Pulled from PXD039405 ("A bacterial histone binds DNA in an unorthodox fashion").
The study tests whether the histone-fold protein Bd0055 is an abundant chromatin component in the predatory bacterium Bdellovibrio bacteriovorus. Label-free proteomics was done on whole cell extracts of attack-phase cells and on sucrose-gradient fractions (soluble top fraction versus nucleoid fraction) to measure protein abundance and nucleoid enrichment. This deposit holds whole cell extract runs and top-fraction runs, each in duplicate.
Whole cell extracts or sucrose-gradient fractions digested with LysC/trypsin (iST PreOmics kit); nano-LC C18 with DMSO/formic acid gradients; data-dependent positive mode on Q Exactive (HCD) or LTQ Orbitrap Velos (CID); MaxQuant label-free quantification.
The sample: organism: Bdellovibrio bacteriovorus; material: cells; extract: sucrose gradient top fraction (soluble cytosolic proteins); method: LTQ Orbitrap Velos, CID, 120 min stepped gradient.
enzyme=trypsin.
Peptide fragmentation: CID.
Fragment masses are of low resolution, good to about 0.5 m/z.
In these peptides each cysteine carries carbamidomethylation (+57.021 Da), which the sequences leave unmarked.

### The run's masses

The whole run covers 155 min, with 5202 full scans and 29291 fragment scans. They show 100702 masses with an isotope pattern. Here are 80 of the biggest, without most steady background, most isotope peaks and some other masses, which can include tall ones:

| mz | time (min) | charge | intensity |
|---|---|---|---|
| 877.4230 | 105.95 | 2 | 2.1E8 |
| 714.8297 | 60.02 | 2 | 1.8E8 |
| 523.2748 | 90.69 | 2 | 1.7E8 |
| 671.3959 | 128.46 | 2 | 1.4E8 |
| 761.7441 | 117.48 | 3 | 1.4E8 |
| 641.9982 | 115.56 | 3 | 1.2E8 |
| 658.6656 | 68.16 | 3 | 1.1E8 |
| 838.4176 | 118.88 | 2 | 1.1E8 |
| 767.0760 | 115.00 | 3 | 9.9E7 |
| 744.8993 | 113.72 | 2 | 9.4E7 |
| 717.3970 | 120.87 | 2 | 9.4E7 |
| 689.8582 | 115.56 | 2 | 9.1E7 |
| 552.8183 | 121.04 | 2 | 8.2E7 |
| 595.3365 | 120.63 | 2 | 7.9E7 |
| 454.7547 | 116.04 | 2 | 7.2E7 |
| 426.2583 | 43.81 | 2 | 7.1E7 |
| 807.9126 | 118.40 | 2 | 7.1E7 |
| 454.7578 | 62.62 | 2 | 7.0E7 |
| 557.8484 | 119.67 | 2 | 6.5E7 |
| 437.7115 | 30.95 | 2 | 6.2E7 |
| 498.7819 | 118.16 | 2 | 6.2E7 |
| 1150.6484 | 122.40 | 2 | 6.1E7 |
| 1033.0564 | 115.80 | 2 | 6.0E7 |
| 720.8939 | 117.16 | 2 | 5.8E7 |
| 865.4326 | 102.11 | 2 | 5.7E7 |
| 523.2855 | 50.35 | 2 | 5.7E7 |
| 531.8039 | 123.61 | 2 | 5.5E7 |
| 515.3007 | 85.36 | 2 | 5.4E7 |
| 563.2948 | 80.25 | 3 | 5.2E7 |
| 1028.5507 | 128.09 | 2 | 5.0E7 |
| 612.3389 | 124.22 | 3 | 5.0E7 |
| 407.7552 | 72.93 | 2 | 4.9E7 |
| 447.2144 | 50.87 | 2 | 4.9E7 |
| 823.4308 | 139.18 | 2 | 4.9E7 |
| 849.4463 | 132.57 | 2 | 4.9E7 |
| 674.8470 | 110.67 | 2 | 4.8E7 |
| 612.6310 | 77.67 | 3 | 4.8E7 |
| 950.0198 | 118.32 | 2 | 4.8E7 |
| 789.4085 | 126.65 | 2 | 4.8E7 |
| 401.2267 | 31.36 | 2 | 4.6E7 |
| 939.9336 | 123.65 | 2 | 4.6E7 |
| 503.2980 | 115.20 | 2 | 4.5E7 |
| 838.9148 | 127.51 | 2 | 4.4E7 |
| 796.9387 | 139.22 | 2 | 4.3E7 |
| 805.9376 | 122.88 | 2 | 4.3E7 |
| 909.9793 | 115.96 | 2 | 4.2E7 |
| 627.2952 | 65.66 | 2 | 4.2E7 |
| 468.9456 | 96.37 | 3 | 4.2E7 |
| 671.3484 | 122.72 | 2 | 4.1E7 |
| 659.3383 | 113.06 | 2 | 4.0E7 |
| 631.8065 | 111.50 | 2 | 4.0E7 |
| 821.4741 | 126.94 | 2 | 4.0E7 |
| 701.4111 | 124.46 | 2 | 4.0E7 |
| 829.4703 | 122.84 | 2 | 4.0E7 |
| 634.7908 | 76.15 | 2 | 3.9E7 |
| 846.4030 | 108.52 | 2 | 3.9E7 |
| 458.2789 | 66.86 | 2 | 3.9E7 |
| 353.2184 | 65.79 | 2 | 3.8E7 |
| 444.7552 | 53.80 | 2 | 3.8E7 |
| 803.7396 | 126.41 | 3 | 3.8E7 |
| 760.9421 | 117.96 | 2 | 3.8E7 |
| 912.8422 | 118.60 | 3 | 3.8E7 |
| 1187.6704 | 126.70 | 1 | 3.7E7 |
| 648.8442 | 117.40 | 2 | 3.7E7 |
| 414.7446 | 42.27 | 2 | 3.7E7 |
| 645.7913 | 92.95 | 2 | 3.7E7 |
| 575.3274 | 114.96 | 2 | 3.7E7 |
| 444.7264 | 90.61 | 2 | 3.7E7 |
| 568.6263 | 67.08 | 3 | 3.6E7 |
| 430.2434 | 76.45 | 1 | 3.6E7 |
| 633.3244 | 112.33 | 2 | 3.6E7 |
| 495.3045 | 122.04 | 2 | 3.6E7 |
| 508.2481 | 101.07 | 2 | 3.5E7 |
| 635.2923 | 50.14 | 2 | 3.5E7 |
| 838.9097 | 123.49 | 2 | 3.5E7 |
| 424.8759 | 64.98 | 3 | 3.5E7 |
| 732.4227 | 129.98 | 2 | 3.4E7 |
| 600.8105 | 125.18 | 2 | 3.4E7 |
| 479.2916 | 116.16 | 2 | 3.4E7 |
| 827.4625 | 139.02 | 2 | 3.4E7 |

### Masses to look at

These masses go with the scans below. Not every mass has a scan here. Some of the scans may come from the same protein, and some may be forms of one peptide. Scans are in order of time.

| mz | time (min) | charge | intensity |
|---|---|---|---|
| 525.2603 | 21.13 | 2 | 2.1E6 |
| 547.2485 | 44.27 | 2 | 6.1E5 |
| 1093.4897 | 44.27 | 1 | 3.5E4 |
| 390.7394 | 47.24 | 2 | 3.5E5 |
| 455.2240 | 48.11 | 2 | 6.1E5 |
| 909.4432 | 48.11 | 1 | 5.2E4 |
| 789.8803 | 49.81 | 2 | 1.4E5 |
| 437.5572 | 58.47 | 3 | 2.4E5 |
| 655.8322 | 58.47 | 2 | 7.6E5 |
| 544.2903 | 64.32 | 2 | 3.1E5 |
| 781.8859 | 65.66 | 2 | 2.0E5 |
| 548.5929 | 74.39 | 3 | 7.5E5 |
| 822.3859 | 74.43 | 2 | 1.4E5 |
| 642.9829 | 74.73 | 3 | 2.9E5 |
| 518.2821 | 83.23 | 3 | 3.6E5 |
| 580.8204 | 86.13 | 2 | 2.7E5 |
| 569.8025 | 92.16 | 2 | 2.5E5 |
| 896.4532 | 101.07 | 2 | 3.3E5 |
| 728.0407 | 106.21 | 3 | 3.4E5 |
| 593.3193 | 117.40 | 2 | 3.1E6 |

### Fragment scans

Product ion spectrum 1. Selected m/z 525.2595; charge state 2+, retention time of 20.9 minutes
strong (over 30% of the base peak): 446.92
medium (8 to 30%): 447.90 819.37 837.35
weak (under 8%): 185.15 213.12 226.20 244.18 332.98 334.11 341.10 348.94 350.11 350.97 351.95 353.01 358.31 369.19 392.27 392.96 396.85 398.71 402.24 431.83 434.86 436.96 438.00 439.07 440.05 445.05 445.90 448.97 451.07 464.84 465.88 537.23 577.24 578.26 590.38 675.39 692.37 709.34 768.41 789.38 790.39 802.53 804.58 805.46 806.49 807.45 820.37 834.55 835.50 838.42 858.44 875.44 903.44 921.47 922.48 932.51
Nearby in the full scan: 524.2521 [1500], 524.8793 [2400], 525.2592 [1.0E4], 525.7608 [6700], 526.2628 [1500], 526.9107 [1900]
What it could be: unidentified

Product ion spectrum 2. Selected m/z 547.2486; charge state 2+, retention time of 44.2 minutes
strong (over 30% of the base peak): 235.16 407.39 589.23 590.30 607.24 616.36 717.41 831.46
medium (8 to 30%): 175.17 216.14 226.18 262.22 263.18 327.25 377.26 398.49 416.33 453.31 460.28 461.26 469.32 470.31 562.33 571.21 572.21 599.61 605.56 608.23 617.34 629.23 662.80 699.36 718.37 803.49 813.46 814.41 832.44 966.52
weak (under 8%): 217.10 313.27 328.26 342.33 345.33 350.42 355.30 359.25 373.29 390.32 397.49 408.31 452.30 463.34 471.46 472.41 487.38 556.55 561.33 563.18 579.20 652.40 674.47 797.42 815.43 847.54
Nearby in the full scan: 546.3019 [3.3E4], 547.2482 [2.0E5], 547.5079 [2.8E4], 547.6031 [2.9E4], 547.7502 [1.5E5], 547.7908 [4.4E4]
What it could be:
#1 DFNTEPQSR (prob. 99%)
Protein: SigmaB regulation protein RsbU (rsbU, Q6MQB5)
Interpreted peaks: y1 (175.17), a2 (235.16), y2 (262.22), b2 (263.18), y3-NH3 (373.29), b3 (377.26), y3 (390.32), y7-H2O(2+) (407.39), y7(2+) (416.33), b4-H2O (460.28), y4-H2O (469.32), y4-NH3 (470.31), y4-NH3 13C (471.46), y4 (487.38), b5-H2O (589.23), b5-H2O 13C (590.30), b5 (607.24), b5 13C (608.23), y5 (616.36), y5 13C (617.34), y6-H2O (699.36), y6 (717.41), y6 13C (718.37), y7-H2O (813.46), b7-H2O or y7-NH3 (814.41), y7 (831.46), b7 (832.44)

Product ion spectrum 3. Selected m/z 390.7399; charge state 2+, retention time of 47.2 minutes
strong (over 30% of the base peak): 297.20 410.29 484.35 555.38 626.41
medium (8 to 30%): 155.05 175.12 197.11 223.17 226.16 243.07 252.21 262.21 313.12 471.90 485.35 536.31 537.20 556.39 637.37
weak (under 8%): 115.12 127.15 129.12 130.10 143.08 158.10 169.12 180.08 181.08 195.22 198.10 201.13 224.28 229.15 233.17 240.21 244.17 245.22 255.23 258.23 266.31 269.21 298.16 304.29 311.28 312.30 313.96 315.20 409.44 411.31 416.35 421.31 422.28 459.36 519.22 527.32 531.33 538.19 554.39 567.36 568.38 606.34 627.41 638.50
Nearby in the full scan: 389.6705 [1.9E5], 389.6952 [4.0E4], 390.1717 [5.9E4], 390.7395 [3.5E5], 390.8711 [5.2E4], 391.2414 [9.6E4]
What it could be:
#1 GPAAIPVR (prob. 99%)
Protein: Glycoprotein endopeptidase (Bd3788, Q6MGY1)
Interpreted peaks: a2 (127.15), b2 (155.05), y1-NH3 (158.10), y1 (175.12), b3 (226.16), b4 (297.20), b5 (410.29), b5 13C (411.31), y4 (484.35), y4 13C (485.35), y5 (555.38), y5 13C (556.39), b7 (606.34), y6 (626.41), y6 13C (627.41)

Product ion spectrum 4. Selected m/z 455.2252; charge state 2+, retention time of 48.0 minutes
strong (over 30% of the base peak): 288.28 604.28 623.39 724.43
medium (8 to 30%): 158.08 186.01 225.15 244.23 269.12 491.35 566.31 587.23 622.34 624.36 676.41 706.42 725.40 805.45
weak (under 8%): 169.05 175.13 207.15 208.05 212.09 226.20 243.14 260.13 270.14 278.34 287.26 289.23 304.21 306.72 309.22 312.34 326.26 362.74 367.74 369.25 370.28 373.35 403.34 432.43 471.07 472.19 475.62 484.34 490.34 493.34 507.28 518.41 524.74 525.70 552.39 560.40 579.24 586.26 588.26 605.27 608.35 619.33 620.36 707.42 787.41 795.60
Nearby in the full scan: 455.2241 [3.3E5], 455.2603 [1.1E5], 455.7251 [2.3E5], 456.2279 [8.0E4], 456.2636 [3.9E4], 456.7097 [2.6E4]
What it could be:
#1 NATGYDLR (prob. 99%)
Protein: Oxidoreductase (Bd2890, Q6MJ93)
Interpreted peaks: a2 or y1-NH3 (158.08), b2-NH3 (169.05), y1 (175.13), b2 (186.01), b3-H2O (269.12), b3 (287.26), y2 (288.28), b4-H2O (326.26), y3 (403.34), b5-NH3 (490.34), b5 (507.28), y4 (566.31), b6-H2O (604.28), b6 (622.34), y5 (623.39), y5 13C (624.36), y6-H2O (706.42), y6 (724.43), y6 13C (725.40)

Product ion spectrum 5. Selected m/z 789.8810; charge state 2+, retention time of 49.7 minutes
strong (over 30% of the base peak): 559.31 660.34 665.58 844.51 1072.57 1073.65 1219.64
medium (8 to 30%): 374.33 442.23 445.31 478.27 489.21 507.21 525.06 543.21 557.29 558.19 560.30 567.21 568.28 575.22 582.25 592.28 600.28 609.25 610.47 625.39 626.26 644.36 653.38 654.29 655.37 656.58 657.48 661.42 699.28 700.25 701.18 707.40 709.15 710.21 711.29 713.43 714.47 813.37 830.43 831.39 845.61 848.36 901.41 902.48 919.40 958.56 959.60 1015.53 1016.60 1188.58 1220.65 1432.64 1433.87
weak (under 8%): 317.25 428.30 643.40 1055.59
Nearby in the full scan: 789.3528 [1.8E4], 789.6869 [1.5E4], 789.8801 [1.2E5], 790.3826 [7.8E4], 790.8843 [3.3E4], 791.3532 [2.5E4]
What it could be:
#1 GSSQM(ox)GGNIATNAGGIK (prob. 99%)
Protein: Oxidoreductase (Bd2890, Q6MJ93)
Interpreted peaks: y3 (317.25), y4 (374.33), y5-NH3 (428.30), y5 (445.31), b5-H2O (489.21), b5 (507.21), y6 (559.31), y6 13C (560.30), y13(2+) (610.47), y7-NH3 (643.40), y7 (660.34), y7 13C (661.42), y14-H2O(2+) (665.58), y8-H2O (713.43), b9-H2O (830.43), b9-NH3 (831.39), y9 (844.51), y9 13C (845.61), b9 (848.36), b10-H2O (901.41), b10 (919.40), y10 (958.56), y10 13C (959.60), y11 (1015.53), y11 13C (1016.60), y12-NH3 (1055.59), y12 (1072.57), y12 13C (1073.65), b13-NH3 (1188.58), y13 (1219.64), y13 13C (1220.65), b16 (1432.64)

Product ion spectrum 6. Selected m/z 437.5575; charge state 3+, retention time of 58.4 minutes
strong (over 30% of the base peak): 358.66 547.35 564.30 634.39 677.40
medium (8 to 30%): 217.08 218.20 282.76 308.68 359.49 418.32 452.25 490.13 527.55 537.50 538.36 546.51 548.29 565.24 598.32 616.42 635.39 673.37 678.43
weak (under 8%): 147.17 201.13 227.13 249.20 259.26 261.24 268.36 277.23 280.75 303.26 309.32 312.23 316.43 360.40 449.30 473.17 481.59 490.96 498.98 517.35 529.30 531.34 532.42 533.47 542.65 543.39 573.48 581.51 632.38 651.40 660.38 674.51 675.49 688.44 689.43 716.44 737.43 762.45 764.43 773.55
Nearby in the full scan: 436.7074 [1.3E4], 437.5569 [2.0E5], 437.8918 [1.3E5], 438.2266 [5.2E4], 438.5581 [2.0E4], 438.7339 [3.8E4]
What it could be:
#1 YREDISESLAK (prob. 99%)
Protein: Oxidoreductase (Bd2890, Q6MJ93)
Interpreted peaks: y1 (147.17), y2 (218.20), b4(2+) (282.76), y6-H2O(2+) (308.68), y4 (418.32), b3 (449.30), y5 or b9(2+) (547.35), b4 (564.30), b4 13C (565.24), y6-H2O (616.42), y6 (634.39), y6 13C (635.39), b5 (677.40), b5 13C (678.43), b6 (764.43)

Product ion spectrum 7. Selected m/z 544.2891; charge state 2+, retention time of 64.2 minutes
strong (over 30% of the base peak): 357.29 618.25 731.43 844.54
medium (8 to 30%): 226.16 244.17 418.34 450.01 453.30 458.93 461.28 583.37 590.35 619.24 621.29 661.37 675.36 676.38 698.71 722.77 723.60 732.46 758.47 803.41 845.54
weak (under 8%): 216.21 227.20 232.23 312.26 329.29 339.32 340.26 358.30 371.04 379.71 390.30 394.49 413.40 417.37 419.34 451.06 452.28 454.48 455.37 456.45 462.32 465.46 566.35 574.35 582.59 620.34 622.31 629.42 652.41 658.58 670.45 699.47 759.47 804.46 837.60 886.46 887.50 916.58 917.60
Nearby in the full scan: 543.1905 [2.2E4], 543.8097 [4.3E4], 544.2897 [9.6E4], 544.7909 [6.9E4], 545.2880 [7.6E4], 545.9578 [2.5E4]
What it could be:
#1 NEILLSNER (prob. 85%)
#2 anything else (prob. 15%)
Protein: SigmaB regulation protein RsbU (rsbU, Q6MQB5)
Interpreted peaks: a2 (216.21), b2-H2O (226.16), b2 (244.17), a3 (329.29), b3-H2O (339.32), b3-NH3 (340.26), b3 (357.29), b3 13C (358.30), y3 (418.34), b4-H2O (452.28), b4-NH3 (453.30), b5-NH3 (566.35), b5 (583.37), y5 (618.25), y5 13C (619.24), b6-H2O (652.41), b6 (670.45), y6 (731.43), y6 13C (732.46), y7 (844.54), y7 13C (845.54)

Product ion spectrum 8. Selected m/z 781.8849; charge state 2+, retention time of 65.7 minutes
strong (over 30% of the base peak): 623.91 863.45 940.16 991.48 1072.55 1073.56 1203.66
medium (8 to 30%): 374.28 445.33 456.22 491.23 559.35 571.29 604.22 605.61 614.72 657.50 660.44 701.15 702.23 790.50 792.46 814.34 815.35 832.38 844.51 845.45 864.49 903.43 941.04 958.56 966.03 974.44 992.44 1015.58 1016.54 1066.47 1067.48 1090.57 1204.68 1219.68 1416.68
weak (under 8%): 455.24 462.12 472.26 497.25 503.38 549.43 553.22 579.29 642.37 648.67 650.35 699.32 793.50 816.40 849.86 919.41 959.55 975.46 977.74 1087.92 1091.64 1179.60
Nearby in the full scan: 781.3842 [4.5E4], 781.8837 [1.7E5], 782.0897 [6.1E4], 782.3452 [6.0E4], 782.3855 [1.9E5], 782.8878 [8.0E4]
Compared with scan 5, this peptide measures about 15.99 Da lighter. Recurring here: that scan's y4, y5, y6, y7, y9, y10, y11 and y12. Shifted by that mass: that scan's b5 to 491.23, b9 to 832.38, b10 to 903.43, b16 to 1416.68, y13 to 1203.66.
What it could be:
#1 GSSQMGGNIATNAGGIK (prob. 99%)
Protein: Oxidoreductase (Bd2890, Q6MJ93)
Interpreted peaks: y4 (374.28), y5 (445.33), b5 (491.23), y6 (559.35), y7-H2O (642.37), y14-H2O(2+) (657.50), y7 (660.44), b9-H2O (814.34), b9-NH3 (815.35), b9-NH3 13C (816.40), b9 (832.38), y9 (844.51), y9 13C (845.45), b10 (903.43), y10 (958.56), y10 13C (959.55), y11 (1015.58), y11 13C (1016.54), y12 (1072.55), y12 13C (1073.56), a12 (1090.57), y13 (1203.66), y13 13C (1204.68), b16 (1416.68)

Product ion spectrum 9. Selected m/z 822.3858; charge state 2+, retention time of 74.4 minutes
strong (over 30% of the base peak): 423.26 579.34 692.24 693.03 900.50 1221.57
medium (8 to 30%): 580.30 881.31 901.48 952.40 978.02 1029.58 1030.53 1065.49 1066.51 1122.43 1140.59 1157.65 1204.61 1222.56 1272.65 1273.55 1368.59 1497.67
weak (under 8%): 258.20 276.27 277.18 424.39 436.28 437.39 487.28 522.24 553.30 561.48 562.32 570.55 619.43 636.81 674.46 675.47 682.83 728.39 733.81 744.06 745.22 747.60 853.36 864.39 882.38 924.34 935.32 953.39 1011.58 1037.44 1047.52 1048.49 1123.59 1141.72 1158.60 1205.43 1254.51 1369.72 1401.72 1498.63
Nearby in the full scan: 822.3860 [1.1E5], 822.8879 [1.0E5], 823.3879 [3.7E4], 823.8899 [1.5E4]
What it could be:
#1 NEQDQEHALGVFEK (prob. 99%)
Protein: Oxidoreductase (Bd2890, Q6MJ93)
Interpreted peaks: y2-H2O (258.20), y2 (276.27), y3 (423.26), y3 13C (424.39), b4 (487.28), y4 (522.24), y5-NH3 (562.32), y5 (579.34), y5 13C (580.30), y11(2+) (636.81), y6-H2O (674.46), y6 (692.24), a7 (853.36), b7-NH3 (864.39), b7 (881.31), b7 13C (882.38), y8 (900.50), y8 13C (901.48), b8-NH3 (935.32), b8 (952.40), b8 13C (953.39), y9-H2O (1011.58), y9 (1029.58), y9 13C (1030.53), a9 (1037.44), b9-H2O (1047.52), b9-NH3 (1048.49), b9 (1065.49), b9 13C (1066.51), b10 (1122.43), b10 13C (1123.59), y10-NH3 (1140.59), y10-NH3 13C (1141.72), y10 (1157.65), y10 13C (1158.60), b11-NH3 (1204.61), b11-NH3 13C (1205.43), b11 (1221.57), b11 13C (1222.56), y11 (1272.65), y11 13C (1273.55), b12 (1368.59), b12 13C (1369.72), b13 (1497.67), b13 13C (1498.63)

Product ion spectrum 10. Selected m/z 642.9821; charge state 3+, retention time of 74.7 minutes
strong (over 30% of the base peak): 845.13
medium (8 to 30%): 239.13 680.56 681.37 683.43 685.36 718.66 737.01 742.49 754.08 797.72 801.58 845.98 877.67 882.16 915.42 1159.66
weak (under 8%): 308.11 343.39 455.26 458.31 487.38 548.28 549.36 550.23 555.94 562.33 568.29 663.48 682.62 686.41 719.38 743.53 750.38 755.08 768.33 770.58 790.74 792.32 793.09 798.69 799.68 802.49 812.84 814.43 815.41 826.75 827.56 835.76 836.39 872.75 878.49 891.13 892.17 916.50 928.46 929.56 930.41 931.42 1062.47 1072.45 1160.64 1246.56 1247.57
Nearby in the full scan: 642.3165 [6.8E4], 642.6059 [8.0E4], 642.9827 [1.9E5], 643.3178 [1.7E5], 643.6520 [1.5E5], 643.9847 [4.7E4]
What it could be:
#1 THSEIISPFTEHCLQK (prob. 99%)
Protein: Glycoprotein endopeptidase (Bd3788, Q6MGY1)
Interpreted peaks: b2 (239.13), b3-H2O (308.11), b4 (455.26), y7(2+) (458.31), y4 (548.28), b5-H2O (550.23), b5 (568.29), y11(2+) (680.56), y5 (685.36), y5 13C (686.41), y12(2+) (737.01), b7-H2O (750.38), b7 (768.33), b13(2+) (770.58), y13(2+) (801.58), y6 (814.43), y6 13C (815.41), y14(2+) (845.13), b15-H2O(2+) (882.16), b15(2+) (891.13), y7 (915.42), y7 13C (916.50), y8 (1062.47), y9 (1159.66), y9 13C (1160.64), y10 (1246.56), y10 13C (1247.57)

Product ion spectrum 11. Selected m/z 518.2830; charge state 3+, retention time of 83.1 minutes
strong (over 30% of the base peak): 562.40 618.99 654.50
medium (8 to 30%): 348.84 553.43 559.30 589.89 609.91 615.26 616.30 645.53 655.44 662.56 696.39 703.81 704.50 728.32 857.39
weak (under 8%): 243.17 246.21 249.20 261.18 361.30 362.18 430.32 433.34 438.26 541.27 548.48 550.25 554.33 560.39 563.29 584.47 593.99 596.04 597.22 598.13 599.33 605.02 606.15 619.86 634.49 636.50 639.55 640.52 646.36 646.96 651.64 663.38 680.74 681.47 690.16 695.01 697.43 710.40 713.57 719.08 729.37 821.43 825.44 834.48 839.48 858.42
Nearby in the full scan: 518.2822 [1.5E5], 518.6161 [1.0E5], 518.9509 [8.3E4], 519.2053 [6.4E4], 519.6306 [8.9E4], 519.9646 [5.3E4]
What it could be:
#1 ERISELEHELAVK (prob. 99%)
Protein: SigmaB regulation protein RsbU (rsbU, Q6MQB5)
Interpreted peaks: y2 (246.21), y6(2+) (348.84), y4 (430.32), y5-H2O (541.27), b9-H2O(2+) (553.43), y5 (559.30), y5 13C (560.39), b9(2+) (562.40), b5-H2O (597.22), b10-H2O(2+) (609.91), b5 (615.26), b5 13C (616.30), b10(2+) (618.99), b11-H2O(2+) (645.53), b11(2+) (654.50), y6 (696.39), y6 13C (697.43), b6 (728.32), b6 13C (729.37), y7 (825.44), b7 (857.39), b7 13C (858.42)

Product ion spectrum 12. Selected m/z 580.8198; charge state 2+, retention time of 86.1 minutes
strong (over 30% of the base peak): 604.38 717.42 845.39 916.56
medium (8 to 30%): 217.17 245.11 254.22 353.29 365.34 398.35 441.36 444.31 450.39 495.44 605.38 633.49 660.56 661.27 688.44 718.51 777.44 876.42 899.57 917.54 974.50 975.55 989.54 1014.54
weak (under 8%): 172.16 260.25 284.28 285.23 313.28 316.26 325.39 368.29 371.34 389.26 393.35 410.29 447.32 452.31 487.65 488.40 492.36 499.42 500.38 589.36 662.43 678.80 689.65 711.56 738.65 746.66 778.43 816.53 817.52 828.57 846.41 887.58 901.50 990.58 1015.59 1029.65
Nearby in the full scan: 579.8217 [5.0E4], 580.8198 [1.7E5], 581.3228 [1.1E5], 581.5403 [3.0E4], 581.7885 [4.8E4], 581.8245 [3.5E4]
What it could be:
#1 MIAQISQELK (prob. 99%)
Protein: SigmaB regulation protein RsbU (rsbU, Q6MQB5)
Interpreted peaks: a2 (217.17), b2 (245.11), y2 (260.25), b3 (316.26), y3 (389.26), b4 (444.31), y4-NH3 (500.38), y5 (604.38), y5 13C (605.38), y6 (717.42), y6 13C (718.51), y7 (845.39), y7 13C (846.41), y8-NH3 (899.57), b8 (901.50), y8 (916.56), y8 13C (917.54), b9 (1014.54), b9 13C (1015.59), y9 (1029.65)

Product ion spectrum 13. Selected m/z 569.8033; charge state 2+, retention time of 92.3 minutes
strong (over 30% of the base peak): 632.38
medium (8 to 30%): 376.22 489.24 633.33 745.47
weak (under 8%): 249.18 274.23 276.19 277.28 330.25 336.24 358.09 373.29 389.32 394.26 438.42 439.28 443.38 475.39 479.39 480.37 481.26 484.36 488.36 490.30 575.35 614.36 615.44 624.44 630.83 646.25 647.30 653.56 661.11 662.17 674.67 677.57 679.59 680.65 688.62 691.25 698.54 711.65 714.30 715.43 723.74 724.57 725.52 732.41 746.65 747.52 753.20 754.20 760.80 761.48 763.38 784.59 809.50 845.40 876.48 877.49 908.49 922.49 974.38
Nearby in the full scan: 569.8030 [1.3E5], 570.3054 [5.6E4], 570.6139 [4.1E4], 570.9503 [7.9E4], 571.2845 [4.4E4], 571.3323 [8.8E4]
What it could be:
#1 ETYIGSVLEK (prob. 99%)
Protein: ABC-type Fe3+-siderophores transport systems (fecB, Q6MKK3)
Interpreted peaks: y7(2+) (373.29), b3-H2O (376.22), y3 (389.32), b3 (394.26), y4 (488.36), b4-H2O (489.24), b4-H2O 13C (490.30), y5 (575.35), y6-H2O (614.36), y6 (632.38), b7-H2O (732.41), y7 (745.47), y7 13C (746.65), b8-H2O (845.40), y8 (908.49)

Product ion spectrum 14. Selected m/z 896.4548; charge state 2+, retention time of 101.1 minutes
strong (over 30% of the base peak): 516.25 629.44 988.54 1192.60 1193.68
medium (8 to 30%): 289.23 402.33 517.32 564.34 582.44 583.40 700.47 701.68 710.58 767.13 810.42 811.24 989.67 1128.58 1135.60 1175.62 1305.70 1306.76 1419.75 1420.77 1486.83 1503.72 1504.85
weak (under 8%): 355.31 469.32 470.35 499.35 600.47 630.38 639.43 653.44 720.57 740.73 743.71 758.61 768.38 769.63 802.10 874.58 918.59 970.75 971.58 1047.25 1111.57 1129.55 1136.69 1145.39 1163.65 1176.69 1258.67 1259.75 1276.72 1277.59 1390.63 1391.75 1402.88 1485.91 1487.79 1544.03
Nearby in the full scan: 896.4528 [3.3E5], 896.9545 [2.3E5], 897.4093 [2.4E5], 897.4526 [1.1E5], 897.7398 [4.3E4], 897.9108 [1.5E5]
What it could be:
#1 TASINLGM(ox)NSSALNIGGR (prob. 99%)
Protein: Outer membrane protein beta-barrel domain-containing protein (Bd3340, Q6MI35)
Interpreted peaks: y3 (289.23), b4-H2O (355.31), y4 (402.33), b5-H2O (469.32), b5-NH3 (470.35), y5-NH3 (499.35), y5 (516.25), y5 13C (517.32), b6-H2O (582.44), b6 (600.47), y6 (629.44), y6 13C (630.38), b7-H2O (639.43), y13(2+) (653.44), y7 (700.47), y14(2+) (710.58), y15(2+) (767.13), y16(2+) (810.42), y9 (874.58), b9 (918.59), y10-NH3 (971.58), y10 (988.54), y10 13C (989.67), y11 (1135.60), y11 13C (1136.69), b12 (1163.65), y12-NH3 (1175.62), y12-NH3 13C (1176.69), y12 (1192.60), y12 13C (1193.68), b13-H2O (1258.67), b13 (1276.72), b13 13C (1277.59), y13 (1305.70), y13 13C (1306.76), b14 (1390.63), b14 13C (1391.75), y14 (1419.75), y14 13C (1420.77), b15-H2O (1485.91), b15-NH3 (1486.83), b15-NH3 13C (1487.79), b15 (1503.72), b15 13C (1504.85)

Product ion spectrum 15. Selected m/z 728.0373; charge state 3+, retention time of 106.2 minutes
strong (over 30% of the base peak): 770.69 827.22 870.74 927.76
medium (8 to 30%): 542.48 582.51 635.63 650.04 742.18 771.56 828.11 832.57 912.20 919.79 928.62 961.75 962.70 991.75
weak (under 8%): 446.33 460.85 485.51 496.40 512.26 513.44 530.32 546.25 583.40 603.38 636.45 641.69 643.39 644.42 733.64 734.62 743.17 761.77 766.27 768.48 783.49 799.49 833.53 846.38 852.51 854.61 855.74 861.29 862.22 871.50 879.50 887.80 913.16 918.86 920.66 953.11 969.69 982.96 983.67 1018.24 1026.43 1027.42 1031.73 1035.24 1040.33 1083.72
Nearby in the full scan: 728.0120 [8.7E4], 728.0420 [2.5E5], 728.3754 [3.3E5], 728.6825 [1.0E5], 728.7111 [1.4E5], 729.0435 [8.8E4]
What it could be:
#1 LSQNSLGVNWGGHGISEAISR (prob. 99%)
Protein: SigmaB regulation protein RsbU (rsbU, Q6MQB5)
Interpreted peaks: y4 (446.33), b5 (530.32), y11(2+) (542.48), y12(2+) (635.63), b6 (643.39), y14(2+) (742.18), y15(2+) (770.69), b8 (799.49), y16(2+) (827.22), y8 (832.57), y8 13C (833.53), y17(2+) (870.74), y18(2+) (927.76), y19(2+) (991.75), y10 (1026.43), y10 13C (1027.42)

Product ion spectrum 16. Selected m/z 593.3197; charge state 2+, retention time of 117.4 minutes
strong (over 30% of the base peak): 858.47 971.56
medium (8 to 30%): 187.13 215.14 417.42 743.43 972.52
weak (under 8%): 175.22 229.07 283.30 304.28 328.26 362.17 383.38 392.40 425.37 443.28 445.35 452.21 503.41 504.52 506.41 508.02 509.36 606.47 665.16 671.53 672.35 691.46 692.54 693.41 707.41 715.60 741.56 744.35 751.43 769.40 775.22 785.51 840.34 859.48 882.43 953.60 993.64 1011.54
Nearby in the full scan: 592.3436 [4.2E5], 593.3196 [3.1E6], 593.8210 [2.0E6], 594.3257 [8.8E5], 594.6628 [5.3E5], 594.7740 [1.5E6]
What it could be:
#1 VDISKHTTER (prob. 35%)
#2 anything else (prob. 65%)
Protein: Uncharacterized protein (AZI86_08135, A0A150WR67), if the peptide is right
Interpreted peaks: a2 (187.13), b2 (215.14), y2 (304.28), b3 (328.26), y7 (858.47), y7 13C (859.48), b8 (882.43), y8-H2O (953.60), y8 (971.56), y8 13C (972.52), b9 (1011.54)

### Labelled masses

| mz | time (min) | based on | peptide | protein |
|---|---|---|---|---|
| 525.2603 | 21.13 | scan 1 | unlabelled | - |
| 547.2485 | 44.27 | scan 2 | DFNTEPQSR | rsbU |
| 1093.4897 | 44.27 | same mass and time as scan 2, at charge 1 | DFNTEPQSR | rsbU |
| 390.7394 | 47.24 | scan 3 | GPAAIPVR | Glycoprotein endopeptidase (Q6MGY1) |
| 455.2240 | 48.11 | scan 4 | NATGYDLR | Oxidoreductase (Q6MJ93) |
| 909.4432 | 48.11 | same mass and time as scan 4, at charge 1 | NATGYDLR | Oxidoreductase (Q6MJ93) |
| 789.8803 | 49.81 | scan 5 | GSSQM(ox)GGNIATNAGGIK | Oxidoreductase (Q6MJ93) |
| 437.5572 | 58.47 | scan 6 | YREDISESLAK | Oxidoreductase (Q6MJ93) |
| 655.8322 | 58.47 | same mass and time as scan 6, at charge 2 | YREDISESLAK | Oxidoreductase (Q6MJ93) |
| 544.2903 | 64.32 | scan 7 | NEILLSNER | rsbU |
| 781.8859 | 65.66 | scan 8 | GSSQMGGNIATNAGGIK | Oxidoreductase (Q6MJ93) |
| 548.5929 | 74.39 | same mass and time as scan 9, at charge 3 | NEQDQEHALGVFEK | Oxidoreductase (Q6MJ93) |
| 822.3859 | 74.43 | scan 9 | NEQDQEHALGVFEK | Oxidoreductase (Q6MJ93) |
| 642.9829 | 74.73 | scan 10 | THSEIISPFTEHCLQK | Glycoprotein endopeptidase (Q6MGY1) |
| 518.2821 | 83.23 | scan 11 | ERISELEHELAVK | rsbU |
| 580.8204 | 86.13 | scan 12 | MIAQISQELK | rsbU |
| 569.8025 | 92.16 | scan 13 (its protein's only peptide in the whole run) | ETYIGSVLEK | fecB (rests on one peptide) |
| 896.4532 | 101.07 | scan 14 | TASINLGM(ox)NSSALNIGGR | Outer membrane protein beta-barrel domain-containing protein (Q6MI35) |
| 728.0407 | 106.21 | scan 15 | LSQNSLGVNWGGHGISEAISR | rsbU |
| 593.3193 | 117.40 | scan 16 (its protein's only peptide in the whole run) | VDISKHTTER (only a guess) | Uncharacterized protein (A0A150WR67), if the peptide is right (rests on one peptide) |

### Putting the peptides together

- Scans 2, 7, 11, 12 and 15: 5 peptides of SigmaB regulation protein RsbU (rsbU, Q6MQB5). These scans cover residues 10-22, 43-52, 203-211, 230-250 and 261-269 of its 297 residues.
- Scans 3 and 10: 2 peptides of Glycoprotein endopeptidase (Bd3788, Q6MGY1). These scans cover residues 34-49 and 138-145 of its 234 residues.
- Scans 4, 5, 6, 8 and 9: 4 peptides of Oxidoreductase (Bd2890, Q6MJ93). These scans cover residues 136-152, 185-192, 285-298 and 323-333 of its 461 residues.